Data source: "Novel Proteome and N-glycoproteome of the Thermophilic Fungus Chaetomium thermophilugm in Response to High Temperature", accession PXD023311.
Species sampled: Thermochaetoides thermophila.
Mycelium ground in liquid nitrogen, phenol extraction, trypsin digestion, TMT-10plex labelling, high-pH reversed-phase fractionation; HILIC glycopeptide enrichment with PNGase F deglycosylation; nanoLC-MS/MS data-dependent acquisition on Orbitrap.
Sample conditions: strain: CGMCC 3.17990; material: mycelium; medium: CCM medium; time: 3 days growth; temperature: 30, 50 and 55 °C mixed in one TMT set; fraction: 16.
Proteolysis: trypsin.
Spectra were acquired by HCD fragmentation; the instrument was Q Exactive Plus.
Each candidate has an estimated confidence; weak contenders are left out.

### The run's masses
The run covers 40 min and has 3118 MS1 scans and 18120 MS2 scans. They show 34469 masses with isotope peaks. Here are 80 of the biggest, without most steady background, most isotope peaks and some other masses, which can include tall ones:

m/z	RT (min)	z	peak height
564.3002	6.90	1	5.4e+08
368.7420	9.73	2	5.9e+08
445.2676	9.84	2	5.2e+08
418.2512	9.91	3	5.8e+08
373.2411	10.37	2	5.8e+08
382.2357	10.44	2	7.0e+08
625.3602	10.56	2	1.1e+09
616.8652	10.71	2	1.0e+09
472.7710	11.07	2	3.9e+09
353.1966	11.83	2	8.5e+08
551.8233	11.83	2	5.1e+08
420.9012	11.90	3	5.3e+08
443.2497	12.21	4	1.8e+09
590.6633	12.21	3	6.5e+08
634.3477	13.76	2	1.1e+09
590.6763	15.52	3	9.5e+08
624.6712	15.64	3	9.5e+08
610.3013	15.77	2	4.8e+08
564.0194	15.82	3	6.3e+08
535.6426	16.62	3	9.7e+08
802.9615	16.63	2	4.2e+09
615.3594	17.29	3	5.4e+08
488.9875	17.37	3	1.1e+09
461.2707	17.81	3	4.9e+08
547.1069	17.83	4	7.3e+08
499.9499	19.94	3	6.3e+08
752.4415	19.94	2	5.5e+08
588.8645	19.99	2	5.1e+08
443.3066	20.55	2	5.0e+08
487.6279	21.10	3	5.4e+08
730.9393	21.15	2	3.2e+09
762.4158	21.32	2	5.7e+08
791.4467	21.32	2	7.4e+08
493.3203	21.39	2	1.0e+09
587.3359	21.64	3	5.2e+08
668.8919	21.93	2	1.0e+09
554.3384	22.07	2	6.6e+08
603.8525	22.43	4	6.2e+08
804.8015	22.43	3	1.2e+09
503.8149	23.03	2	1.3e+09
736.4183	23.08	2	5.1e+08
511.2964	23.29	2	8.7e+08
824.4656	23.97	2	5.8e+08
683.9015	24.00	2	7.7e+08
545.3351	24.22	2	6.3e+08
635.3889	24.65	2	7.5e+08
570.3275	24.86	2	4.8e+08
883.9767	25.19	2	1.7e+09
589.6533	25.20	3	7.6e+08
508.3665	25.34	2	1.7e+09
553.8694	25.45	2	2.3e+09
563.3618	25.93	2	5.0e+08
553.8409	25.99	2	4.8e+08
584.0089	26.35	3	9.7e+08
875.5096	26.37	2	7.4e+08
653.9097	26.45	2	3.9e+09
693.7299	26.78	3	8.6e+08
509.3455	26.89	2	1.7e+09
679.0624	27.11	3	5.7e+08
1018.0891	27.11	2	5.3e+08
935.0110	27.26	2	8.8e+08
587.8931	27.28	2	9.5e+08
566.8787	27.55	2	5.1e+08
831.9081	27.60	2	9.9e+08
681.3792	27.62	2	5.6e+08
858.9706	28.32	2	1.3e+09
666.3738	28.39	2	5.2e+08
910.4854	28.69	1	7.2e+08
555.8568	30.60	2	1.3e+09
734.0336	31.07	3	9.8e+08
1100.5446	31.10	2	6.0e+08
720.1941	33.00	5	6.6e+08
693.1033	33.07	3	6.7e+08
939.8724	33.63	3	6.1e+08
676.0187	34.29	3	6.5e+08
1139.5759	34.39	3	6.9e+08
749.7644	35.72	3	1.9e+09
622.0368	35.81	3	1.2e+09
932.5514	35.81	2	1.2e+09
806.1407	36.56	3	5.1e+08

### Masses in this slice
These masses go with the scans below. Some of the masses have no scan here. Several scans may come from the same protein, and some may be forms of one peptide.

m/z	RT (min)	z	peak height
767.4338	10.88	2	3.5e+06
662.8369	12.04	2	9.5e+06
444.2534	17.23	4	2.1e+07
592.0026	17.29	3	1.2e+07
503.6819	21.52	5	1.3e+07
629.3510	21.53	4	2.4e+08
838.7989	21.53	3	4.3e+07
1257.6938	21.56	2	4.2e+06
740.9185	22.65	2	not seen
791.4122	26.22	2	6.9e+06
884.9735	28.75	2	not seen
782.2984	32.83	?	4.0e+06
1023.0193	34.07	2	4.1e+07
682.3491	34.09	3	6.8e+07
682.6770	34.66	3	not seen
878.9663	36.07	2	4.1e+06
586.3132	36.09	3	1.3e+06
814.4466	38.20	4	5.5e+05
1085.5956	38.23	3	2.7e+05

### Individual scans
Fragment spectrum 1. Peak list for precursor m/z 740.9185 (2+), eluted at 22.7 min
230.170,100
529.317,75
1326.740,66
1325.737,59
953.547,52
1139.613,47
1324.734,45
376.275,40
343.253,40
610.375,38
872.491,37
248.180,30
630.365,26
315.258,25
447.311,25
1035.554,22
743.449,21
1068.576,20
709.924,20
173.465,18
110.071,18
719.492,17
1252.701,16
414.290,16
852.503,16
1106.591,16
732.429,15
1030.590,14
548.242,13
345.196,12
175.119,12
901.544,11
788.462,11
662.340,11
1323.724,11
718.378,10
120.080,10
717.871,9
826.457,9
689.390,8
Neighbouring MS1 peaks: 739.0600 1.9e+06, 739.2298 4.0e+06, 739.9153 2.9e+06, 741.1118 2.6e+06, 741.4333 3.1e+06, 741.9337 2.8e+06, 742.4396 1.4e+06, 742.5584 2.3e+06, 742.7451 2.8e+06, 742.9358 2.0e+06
Assignment: none found

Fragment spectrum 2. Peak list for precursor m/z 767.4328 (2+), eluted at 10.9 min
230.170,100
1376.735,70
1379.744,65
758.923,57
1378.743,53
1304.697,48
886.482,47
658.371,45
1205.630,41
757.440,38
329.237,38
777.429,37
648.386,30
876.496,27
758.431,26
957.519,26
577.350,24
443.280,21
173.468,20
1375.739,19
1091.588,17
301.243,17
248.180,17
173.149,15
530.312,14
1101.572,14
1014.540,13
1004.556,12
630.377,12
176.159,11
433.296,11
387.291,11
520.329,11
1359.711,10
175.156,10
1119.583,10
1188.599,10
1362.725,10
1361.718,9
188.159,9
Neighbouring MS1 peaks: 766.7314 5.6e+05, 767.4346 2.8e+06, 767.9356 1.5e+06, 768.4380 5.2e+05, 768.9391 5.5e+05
Assignment: [+229.1629]-VNTDGNAISGK[+229.1629] (55%)
Fragment ions: whole tag = 230.170 | a(1) = 301.243 | b(1) = 329.237 | y(2) = 433.296 | b(2) = 443.280 | y(3) = 520.329 | prec-H2O 2+ = 758.431 | prec-NH3 2+ = 758.923 | b(8) = 1014.540 | y(9) = 1091.588 | b(9) = 1101.572 | y(10)-NH3 = 1188.599 | y(10) = 1205.630

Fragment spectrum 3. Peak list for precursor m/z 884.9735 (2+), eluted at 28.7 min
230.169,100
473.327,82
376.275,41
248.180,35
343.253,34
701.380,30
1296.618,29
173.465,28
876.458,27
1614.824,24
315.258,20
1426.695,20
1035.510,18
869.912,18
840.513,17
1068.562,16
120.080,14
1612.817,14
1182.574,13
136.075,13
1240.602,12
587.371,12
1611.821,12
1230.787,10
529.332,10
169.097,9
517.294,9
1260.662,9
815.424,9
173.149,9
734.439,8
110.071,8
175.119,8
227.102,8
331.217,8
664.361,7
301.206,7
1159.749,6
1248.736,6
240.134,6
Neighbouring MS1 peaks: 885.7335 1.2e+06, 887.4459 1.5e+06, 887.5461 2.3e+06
Assignment: no reliable match

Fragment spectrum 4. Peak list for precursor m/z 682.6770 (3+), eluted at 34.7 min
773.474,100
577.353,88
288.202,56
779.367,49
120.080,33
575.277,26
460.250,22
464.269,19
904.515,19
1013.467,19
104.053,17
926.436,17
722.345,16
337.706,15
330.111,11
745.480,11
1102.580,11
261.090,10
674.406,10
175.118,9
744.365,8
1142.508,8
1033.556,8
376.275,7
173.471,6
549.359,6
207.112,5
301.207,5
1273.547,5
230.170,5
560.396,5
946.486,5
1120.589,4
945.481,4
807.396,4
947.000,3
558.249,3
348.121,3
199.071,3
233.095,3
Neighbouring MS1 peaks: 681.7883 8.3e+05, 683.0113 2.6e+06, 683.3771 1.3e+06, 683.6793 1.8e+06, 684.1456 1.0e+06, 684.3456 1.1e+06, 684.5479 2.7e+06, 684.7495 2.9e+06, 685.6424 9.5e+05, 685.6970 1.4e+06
Assignment: [+229.1629]-AYLPVMESFGFN[+0.9840]GDLR (99%)
Fragment ions: Imm-M = 104.053 | Imm-F = 120.080 | y(1) = 175.118 | whole tag = 230.170 | int(ME-CO) = 233.095 | int(ME) = 261.090 | y(2) = 288.202 | b(1) = 301.207 | int(MES-H2O) = 330.111 | int(MES) = 348.121 | y(4) = 460.250 | b(2) = 464.269 | a(3) = 549.359 | y(5)-NH3 = 558.249 | y(5) = 575.277 | b(3) = 577.353 | b(4) = 674.406 | y(6) = 722.345 | a(5) = 745.480 | b(5) = 773.474 | y(7) = 779.367 | b(6) = 904.515 | y(8) = 926.436 | y(9) = 1013.467 | b(7) = 1033.556 | b(8)-H2O = 1102.580 | b(8) = 1120.589 | y(10) = 1142.508 | y(11) = 1273.547

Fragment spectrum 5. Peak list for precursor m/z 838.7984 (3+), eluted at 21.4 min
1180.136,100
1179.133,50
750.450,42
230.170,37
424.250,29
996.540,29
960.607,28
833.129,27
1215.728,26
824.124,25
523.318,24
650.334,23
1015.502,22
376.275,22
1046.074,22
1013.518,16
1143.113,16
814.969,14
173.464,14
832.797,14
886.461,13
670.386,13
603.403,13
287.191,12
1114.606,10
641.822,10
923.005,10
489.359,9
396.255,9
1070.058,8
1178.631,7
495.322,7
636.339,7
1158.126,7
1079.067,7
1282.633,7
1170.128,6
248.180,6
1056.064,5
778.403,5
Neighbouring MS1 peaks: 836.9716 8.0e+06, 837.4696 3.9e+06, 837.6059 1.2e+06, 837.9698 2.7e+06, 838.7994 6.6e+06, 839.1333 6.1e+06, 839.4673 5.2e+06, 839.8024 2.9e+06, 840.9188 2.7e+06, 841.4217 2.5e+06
Assignment: [+229.1629]-GHVFSEEQRPGTPLFNIK[+229.1629] (99%)
Fragment ions: whole tag = 230.170 | b(1) = 287.191 | y(1) = 376.275 | a(2) = 396.255 | b(2) = 424.250 | y(2) = 489.359 | a(3) = 495.322 | b(3) = 523.318 | y(3) = 603.403 | b(9)-NH3 2+ = 641.822 | b(9) 2+ = 650.334 | b(4) = 670.386 | y(11) 2+ = 750.450 | y(12) 2+ = 814.969 | prec-H2O 3+ = 832.797 | prec-NH3 3+ = 833.129 | b(6) = 886.461 | y(14) 2+ = 923.005 | y(6) = 960.607 | y(15) 2+ = 996.540 | b(16) 2+ = 1013.518 | b(7) = 1015.502 | y(16) 2+ = 1046.074 | b(17) 2+ = 1070.058 | y(17) 2+ = 1114.606 | y(9) = 1215.728 | b(9)-NH3 = 1282.633

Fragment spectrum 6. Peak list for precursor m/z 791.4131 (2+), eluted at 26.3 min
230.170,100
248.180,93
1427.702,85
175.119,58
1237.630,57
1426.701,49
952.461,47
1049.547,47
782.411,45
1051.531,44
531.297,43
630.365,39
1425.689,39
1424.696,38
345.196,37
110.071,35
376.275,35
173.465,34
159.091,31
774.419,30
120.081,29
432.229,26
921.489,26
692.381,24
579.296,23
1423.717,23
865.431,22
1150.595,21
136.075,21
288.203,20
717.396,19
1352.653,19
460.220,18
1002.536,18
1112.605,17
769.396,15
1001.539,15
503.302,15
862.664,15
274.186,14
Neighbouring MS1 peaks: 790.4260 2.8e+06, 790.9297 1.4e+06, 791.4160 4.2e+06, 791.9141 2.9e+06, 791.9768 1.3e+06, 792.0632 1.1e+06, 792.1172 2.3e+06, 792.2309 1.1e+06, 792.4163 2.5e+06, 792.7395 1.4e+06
Assignment: [+229.1629]-DSVVSGFQWATR (99%)
Fragment ions: Imm-F = 120.081 | Imm-W = 159.091 | y(1) = 175.119 | whole tag = 230.170 | b(1) = 345.196 | b(2) = 432.229 | a(3) = 503.302 | b(3) = 531.297 | b(4) = 630.365 | b(5) = 717.396 | b(6) = 774.419 | prec-H2O 2+ = 782.411 | y(7) = 865.431 | b(7) = 921.489 | y(8) = 952.461 | b(8) = 1049.547 | y(9) = 1051.531 | y(10) = 1150.595 | y(11) = 1237.630

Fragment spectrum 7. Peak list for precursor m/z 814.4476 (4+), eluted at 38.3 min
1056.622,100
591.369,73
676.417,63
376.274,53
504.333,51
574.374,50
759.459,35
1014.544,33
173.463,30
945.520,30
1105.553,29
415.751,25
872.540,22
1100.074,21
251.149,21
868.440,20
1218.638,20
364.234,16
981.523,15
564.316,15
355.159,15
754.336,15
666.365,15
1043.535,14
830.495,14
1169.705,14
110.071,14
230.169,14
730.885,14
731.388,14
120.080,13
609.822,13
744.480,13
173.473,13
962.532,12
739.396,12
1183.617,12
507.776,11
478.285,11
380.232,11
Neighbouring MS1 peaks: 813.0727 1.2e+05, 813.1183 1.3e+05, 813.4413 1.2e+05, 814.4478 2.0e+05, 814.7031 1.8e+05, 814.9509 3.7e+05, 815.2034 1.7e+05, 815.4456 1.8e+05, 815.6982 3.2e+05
Assignment: [+229.1629]-TFLPAADC[+57.0215]LLEMMILHLPSPVTAQK[+229.1629] (99%)
Fragment ions: Imm-H = 110.071 | Imm-F = 120.080 | whole tag = 230.169 | int(LH) = 251.149 | int(PAAD) = 355.159 | int(ILH) = 364.234 | y(1) = 376.274 | b(2) = 478.285 | y(2) = 504.333 | b(3) = 591.369 | y(4) = 676.417 | b(5) = 759.459 | b(6) = 830.495 | y(6) = 872.540 | b(7) = 945.520 | y(15) 2+ = 962.532 | b(16) 2+ = 1043.535 | y(8) = 1056.622 | b(17) 2+ = 1100.074 | b(8) = 1105.553 | y(9) = 1169.705 | b(9) = 1218.638

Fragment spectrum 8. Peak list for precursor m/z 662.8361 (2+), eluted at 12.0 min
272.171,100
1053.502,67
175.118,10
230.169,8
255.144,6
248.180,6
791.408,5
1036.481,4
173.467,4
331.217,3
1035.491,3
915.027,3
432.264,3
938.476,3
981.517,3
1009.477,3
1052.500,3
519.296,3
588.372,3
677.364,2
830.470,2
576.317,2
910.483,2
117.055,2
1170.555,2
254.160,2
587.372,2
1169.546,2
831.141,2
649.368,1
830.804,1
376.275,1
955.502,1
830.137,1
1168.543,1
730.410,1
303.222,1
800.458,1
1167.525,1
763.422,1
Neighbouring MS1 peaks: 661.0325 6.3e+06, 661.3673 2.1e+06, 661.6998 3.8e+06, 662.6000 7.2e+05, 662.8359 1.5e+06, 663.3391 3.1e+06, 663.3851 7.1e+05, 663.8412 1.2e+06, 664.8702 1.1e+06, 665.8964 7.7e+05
Assignment: [+229.1629]-TTSGTNFDPR (99%)
Fragment ions: y(1) = 175.118 | whole tag = 230.169 | y(2)-H2O = 254.160 | y(2)-NH3 = 255.144 | y(2) = 272.171 | a(1) = 303.222 | b(1) = 331.217 | b(2) = 432.264 | b(3) = 519.296 | b(4) = 576.317 | a(5) = 649.368 | b(5) = 677.364 | b(6) = 791.408 | a(7) = 910.483 | b(7) = 938.476 | b(8)-H2O = 1035.491 | b(8)-NH3 = 1036.481 | b(8) = 1053.502

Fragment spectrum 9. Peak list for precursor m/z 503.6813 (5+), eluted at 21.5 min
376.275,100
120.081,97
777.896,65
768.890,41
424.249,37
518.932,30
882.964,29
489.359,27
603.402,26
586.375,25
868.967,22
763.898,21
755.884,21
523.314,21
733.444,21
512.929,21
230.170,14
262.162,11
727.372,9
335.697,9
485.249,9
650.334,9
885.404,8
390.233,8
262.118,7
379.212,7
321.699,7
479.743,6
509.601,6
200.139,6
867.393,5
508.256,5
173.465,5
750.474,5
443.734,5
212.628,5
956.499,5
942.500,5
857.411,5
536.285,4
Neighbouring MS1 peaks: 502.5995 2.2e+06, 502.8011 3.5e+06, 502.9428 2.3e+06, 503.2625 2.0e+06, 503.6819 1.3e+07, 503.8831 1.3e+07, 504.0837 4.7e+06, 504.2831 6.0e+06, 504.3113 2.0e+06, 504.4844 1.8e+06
The same neutral mass as scan 5, in a different charge state and at about the same time. Recurring here: scan 5's b(2), b(3), b(9) 2+, y(1), y(2) and y(3).
Assignment: [+229.1629]-GHVFSEEQRPGTPLFNIK[+229.1629] (99%)
Fragment ions: Imm-F = 120.081 | b(2) 2+ = 212.628 | whole tag = 230.170 | int(FN) = 262.118 | b(3) 2+ = 262.162 | b(4) 2+ = 335.697 | y(1) = 376.275 | b(5) 2+ = 379.212 | b(2) = 424.249 | b(6) 2+ = 443.734 | b(11) 3+ = 485.249 | y(2) = 489.359 | b(7) 2+ = 508.256 | b(12) 3+ = 518.932 | b(3) = 523.314 | y(3)-NH3 = 586.375 | y(3) = 603.402 | b(9) 2+ = 650.334 | b(11) 2+ = 727.372 | y(4)-NH3 = 733.444 | y(4) = 750.474 | b(12)-H2O 2+ = 768.890 | b(12) 2+ = 777.896 | b(14) 2+ = 882.964 | b(15) 2+ = 956.499

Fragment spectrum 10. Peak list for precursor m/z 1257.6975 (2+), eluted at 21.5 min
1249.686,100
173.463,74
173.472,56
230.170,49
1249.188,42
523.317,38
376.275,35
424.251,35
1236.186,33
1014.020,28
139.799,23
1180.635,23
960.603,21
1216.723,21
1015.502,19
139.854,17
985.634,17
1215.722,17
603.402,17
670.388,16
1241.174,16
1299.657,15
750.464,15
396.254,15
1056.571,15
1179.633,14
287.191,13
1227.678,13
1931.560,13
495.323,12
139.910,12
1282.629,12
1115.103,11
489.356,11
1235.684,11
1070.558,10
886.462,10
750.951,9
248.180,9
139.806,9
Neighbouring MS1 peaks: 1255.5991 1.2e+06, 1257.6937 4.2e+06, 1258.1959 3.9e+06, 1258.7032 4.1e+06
The same neutral mass as scan 5, in a different charge state and at about the same time. The peaks in common include scan 5's b(4), b(6), b(7), y(1), y(2), y(3), y(6) and y(9).
Assignment: [+229.1629]-GHVFSEEQRPGTPLFNIK[+229.1629] (99%)
Fragment ions: whole tag = 230.170 | b(1) = 287.191 | y(1) = 376.275 | a(2) = 396.254 | b(2) = 424.251 | y(2) = 489.356 | a(3) = 495.323 | b(3) = 523.317 | y(3) = 603.402 | b(4) = 670.388 | y(4) = 750.464 | b(6) = 886.462 | y(6) = 960.603 | b(7) = 1015.502 | y(9) = 1215.722 | y(9) M+1 = 1216.723 | prec-NH3 2+ = 1249.188 | prec-NH3 2+ M+1 = 1249.686 | b(9)-NH3 = 1282.629 | b(9) = 1299.657

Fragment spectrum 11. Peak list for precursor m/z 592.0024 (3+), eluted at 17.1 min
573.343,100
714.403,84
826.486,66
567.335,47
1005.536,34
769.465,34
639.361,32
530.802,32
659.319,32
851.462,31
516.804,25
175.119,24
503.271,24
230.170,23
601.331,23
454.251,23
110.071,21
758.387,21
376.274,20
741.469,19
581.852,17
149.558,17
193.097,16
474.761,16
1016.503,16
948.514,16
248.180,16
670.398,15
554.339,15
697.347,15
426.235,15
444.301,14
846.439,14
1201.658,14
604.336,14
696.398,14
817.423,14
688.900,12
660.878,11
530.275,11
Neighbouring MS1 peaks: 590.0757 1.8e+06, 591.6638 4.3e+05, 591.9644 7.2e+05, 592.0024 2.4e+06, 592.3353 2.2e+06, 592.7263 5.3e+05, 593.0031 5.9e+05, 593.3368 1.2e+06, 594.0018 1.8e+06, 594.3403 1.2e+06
Assignment: [+229.1629]-TLEPVGPHFLAHAR (99%)
Fragment ions: Imm-H = 110.071 | y(1) = 175.119 | whole tag = 230.170 | y(7) 2+ = 426.235 | b(2) = 444.301 | y(4) = 454.251 | y(8) 2+ = 474.761 | y(9) 2+ = 503.271 | b(8) 2+ = 530.802 | y(5) = 567.335 | b(3) = 573.343 | y(11) 2+ = 601.331 | b(9) 2+ = 604.336 | b(10) 2+ = 660.878 | b(4) = 670.398 | b(11) 2+ = 696.398 | y(6) = 714.403 | a(5) = 741.469 | b(5) = 769.465 | b(6) = 826.486 | y(7) = 851.462 | y(8) = 948.514 | y(9) = 1005.536 | y(11) = 1201.658

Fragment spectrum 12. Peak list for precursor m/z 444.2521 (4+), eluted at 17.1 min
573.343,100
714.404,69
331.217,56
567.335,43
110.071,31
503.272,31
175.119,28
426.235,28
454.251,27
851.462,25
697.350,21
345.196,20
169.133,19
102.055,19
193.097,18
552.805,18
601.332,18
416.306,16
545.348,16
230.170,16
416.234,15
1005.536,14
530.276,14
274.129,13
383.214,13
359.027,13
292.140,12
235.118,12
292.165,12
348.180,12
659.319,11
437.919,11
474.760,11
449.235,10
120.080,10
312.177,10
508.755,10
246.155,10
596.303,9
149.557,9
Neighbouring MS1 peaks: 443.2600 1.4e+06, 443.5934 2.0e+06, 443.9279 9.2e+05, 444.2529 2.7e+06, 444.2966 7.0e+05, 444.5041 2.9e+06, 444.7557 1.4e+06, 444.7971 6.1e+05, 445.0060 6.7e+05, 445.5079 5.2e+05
Same neutral mass as scan 11, at another charge and at about the same time. Shared peaks include that scan's y(5), y(6), y(7), y(7) 2+, y(8) 2+, y(9), y(9) 2+ and y(11) 2+.
Assignment: [+229.1629]-TLEPVGPHFLAHAR (99%)
Fragment ions: Imm-E = 102.055 | Imm-H = 110.071 | Imm-F = 120.080 | y(1) = 175.119 | whole tag = 230.170 | int(PH) = 235.118 | y(2) = 246.155 | int(GPH) = 292.140 | b(1) = 331.217 | y(3) = 383.214 | a(2) = 416.306 | y(7) 2+ = 426.235 | y(4) = 454.251 | y(8) 2+ = 474.760 | y(9) 2+ = 503.272 | a(3) = 545.348 | y(10) 2+ = 552.805 | y(5) = 567.335 | b(3) = 573.343 | y(11) 2+ = 601.332 | y(6) = 714.404 | y(7) = 851.462 | y(9) = 1005.536

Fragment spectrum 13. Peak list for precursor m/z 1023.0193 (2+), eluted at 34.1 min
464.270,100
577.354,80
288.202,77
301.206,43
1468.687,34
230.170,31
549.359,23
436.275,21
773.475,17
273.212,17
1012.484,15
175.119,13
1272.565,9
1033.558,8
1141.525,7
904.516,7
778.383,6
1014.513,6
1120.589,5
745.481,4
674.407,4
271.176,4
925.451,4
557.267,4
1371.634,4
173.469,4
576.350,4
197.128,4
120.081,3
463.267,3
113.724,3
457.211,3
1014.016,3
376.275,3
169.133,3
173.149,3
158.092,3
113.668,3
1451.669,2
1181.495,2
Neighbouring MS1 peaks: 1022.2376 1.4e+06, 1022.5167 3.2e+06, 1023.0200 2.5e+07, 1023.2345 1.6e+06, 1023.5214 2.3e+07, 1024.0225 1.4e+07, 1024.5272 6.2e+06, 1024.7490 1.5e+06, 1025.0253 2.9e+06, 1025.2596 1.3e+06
Compared with scan 4, the neutral mass is about 0.99 Da lighter. The peaks in common include scan 4's b(3), b(4), b(5), b(6), b(7), b(8), y(1) and y(2). Shifted by that mass: that scan's y(7) to 778.383, y(8) to 925.451, y(9) to 1012.484, y(10) to 1141.525, y(11) to 1272.565.
Assignment: [+229.1629]-AYLPVMESFGFNGDLR (99%)
Fragment ions: Imm-F = 120.081 | y(1)-NH3 = 158.092 | int(PV-CO) = 169.133 | y(1) = 175.119 | int(PV) = 197.128 | whole tag = 230.170 | y(2)-NH3 = 271.176 | a(1) = 273.212 | y(2) = 288.202 | b(1) = 301.206 | a(2) = 436.275 | int(PVME) = 457.211 | b(2) = 464.270 | a(3) = 549.359 | y(5)-NH3 = 557.267 | b(3) = 577.354 | b(4) = 674.407 | a(5) = 745.481 | b(5) = 773.475 | y(7) = 778.383 | b(6) = 904.516 | y(8) = 925.451 | y(9) = 1012.484 | prec-H2O 2+ = 1014.016 | prec-NH3 2+ = 1014.513 | b(7) = 1033.558 | b(8) = 1120.589 | y(10) = 1141.525 | y(11) = 1272.565 | y(12) = 1371.634 | y(13)-NH3 = 1451.669 | y(13) = 1468.687

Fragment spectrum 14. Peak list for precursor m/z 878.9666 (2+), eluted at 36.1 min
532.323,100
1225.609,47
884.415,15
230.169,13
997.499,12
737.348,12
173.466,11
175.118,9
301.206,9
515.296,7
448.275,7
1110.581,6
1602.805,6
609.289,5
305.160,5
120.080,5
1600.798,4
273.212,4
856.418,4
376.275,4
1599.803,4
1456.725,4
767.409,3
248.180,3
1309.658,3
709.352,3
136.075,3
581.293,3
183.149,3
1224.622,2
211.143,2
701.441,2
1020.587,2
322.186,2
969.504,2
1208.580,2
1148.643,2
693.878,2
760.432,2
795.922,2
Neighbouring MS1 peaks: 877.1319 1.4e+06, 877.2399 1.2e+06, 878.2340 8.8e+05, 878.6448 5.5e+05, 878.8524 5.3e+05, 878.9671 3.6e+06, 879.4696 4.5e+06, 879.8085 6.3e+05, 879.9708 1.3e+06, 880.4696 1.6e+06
Assignment: [+229.1629]-AFC[+57.0215]Q[+0.9840]FILDPIFR (98%)
Fragment ions: Imm-F = 120.080 | y(1) = 175.118 | int(PI-CO) = 183.149 | int(PI) = 211.143 | whole tag = 230.169 | a(1) = 273.212 | b(1) = 301.206 | y(2)-NH3 = 305.160 | y(2) = 322.186 | b(2) = 448.275 | y(4)-NH3 = 515.296 | y(4) = 532.323 | a(4) = 709.352 | b(4) = 737.348 | y(6) = 760.432 | a(5) = 856.418 | b(5) = 884.415 | a(6) = 969.504 | b(6) = 997.499 | y(8) = 1020.587 | b(7) = 1110.581 | b(8)-NH3 = 1208.580 | b(8) = 1225.609 | y(10) = 1309.658 | y(11) = 1456.725

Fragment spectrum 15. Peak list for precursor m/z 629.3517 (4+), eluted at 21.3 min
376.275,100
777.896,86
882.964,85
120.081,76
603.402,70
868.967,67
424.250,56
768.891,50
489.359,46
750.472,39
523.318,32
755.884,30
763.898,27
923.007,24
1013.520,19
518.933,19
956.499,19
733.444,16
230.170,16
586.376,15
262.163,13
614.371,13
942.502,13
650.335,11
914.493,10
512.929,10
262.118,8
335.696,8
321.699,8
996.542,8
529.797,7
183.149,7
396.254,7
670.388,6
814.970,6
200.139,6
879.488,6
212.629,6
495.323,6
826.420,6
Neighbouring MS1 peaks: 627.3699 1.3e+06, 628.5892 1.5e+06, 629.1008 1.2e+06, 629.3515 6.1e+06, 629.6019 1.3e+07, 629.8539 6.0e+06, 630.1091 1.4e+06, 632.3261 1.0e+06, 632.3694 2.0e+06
The same neutral mass as scan 10, in a different charge state and at about the same time. Recurring here: scan 10's b(2), b(3), b(4), y(1), y(2), y(3) and y(4).
Assignment: [+229.1629]-GHVFSEEQRPGTPLFNIK[+229.1629] (99%)
Fragment ions: Imm-F = 120.081 | b(2) 2+ = 212.629 | whole tag = 230.170 | int(FN) = 262.118 | b(3) 2+ = 262.163 | b(4) 2+ = 335.696 | y(1) = 376.275 | a(2) = 396.254 | b(2) = 424.250 | y(2) = 489.359 | a(3) = 495.323 | b(12) 3+ = 518.933 | b(3) = 523.318 | y(3)-NH3 = 586.376 | y(3) = 603.402 | b(9) 2+ = 650.335 | b(4) = 670.388 | y(4)-NH3 = 733.444 | y(4) = 750.472 | b(12)-H2O 2+ = 768.891 | b(12) 2+ = 777.896 | y(12) 2+ = 814.970 | b(13) 2+ = 826.420 | y(13) 2+ = 879.488 | b(14) 2+ = 882.964 | y(14)-NH3 2+ = 914.493 | y(14) 2+ = 923.007 | b(15) 2+ = 956.499 | y(15) 2+ = 996.542 | b(16) 2+ = 1013.520

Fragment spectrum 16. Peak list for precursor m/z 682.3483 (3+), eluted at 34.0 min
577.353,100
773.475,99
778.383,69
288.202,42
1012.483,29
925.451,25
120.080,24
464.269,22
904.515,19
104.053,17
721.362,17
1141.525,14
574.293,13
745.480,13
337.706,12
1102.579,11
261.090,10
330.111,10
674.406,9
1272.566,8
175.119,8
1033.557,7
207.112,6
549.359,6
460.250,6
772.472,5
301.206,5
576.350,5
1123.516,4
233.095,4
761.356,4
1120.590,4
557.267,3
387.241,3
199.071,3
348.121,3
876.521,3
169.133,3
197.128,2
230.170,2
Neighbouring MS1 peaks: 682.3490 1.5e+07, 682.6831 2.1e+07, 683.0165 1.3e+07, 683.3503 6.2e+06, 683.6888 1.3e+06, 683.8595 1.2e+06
Same neutral mass as scan 13, in a different charge state and at about the same time. Recurring here: scan 13's b(8), y(1), y(2), y(7), y(8), y(9), y(10) and y(11).
Assignment: [+229.1629]-AYLPVMESFGFNGDLR (99%)
Fragment ions: Imm-M = 104.053 | Imm-F = 120.080 | int(PV-CO) = 169.133 | y(1) = 175.119 | int(PV) = 197.128 | whole tag = 230.170 | int(ME-CO) = 233.095 | int(ME) = 261.090 | y(2) = 288.202 | b(1) = 301.206 | int(MES-H2O) = 330.111 | int(MES) = 348.121 | y(4) = 460.250 | b(2) = 464.269 | a(3) = 549.359 | y(5)-NH3 = 557.267 | y(5) = 574.293 | b(3) = 577.353 | b(4) = 674.406 | y(6) = 721.362 | a(5) = 745.480 | y(7)-NH3 = 761.356 | b(5) = 773.475 | y(7) = 778.383 | a(6) = 876.521 | b(6) = 904.515 | y(8) = 925.451 | y(9) = 1012.483 | b(7) = 1033.557 | b(8)-H2O = 1102.579 | b(8) = 1120.590 | y(10)-H2O = 1123.516 | y(10) = 1141.525 | y(11) = 1272.566

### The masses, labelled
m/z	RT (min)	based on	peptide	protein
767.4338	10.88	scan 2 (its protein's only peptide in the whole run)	[+229.1629]-VNTDGNAISGK[+229.1629] (uncertain)	Uncharacterized protein (G0S461), if the peptide is right (rests on one peptide)
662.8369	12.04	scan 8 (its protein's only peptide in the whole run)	[+229.1629]-TTSGTNFDPR	Mmc1 C-terminal domain-containing protein (G0SG69) (rests on one peptide)
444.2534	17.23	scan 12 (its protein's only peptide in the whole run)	[+229.1629]-TLEPVGPHFLAHAR	Putative ribosome associated protein (G0RYD6) (rests on one peptide)
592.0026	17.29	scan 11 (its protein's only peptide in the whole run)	[+229.1629]-TLEPVGPHFLAHAR	Putative ribosome associated protein (G0RYD6) (rests on one peptide)
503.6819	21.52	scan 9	[+229.1629]-GHVFSEEQRPGTPLFNIK[+229.1629]	Elongation factor 2 (G0S5T7)
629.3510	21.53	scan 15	[+229.1629]-GHVFSEEQRPGTPLFNIK[+229.1629]	Elongation factor 2 (G0S5T7)
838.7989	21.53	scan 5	[+229.1629]-GHVFSEEQRPGTPLFNIK[+229.1629]	Elongation factor 2 (G0S5T7)
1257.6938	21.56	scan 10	[+229.1629]-GHVFSEEQRPGTPLFNIK[+229.1629]	Elongation factor 2 (G0S5T7)
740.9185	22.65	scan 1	no label	-
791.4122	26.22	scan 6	[+229.1629]-DSVVSGFQWATR	Elongation factor 2 (G0S5T7)
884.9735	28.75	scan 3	no label	-
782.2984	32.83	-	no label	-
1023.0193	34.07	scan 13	[+229.1629]-AYLPVMESFGFNGDLR	Elongation factor 2 (G0S5T7)
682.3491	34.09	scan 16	[+229.1629]-AYLPVMESFGFNGDLR	Elongation factor 2 (G0S5T7)
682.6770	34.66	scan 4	[+229.1629]-AYLPVMESFGFN[+0.9840]GDLR	Elongation factor 2 (G0S5T7)
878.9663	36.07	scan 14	[+229.1629]-AFC[+57.0215]Q[+0.9840]FILDPIFR	Elongation factor 2 (G0S5T7)
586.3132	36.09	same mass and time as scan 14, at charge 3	[+229.1629]-AFC[+57.0215]Q[+0.9840]FILDPIFR	Elongation factor 2 (G0S5T7)
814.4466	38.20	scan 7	[+229.1629]-TFLPAADC[+57.0215]LLEMMILHLPSPVTAQK[+229.1629]	Elongation factor 2 (G0S5T7)
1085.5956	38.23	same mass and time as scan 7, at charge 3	[+229.1629]-TFLPAADC[+57.0215]LLEMMILHLPSPVTAQK[+229.1629]	Elongation factor 2 (G0S5T7)

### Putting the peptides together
- Scans 4, 5, 6, 7, 9, 10, 13, 14, 15 and 16: 5 peptides of Elongation factor 2 (CTHT_0033570, G0S5T7, Chaetomium thermophilum). These scans cover residues 274-285, 328-352, 663-674 and 754-787 of its 845 residues.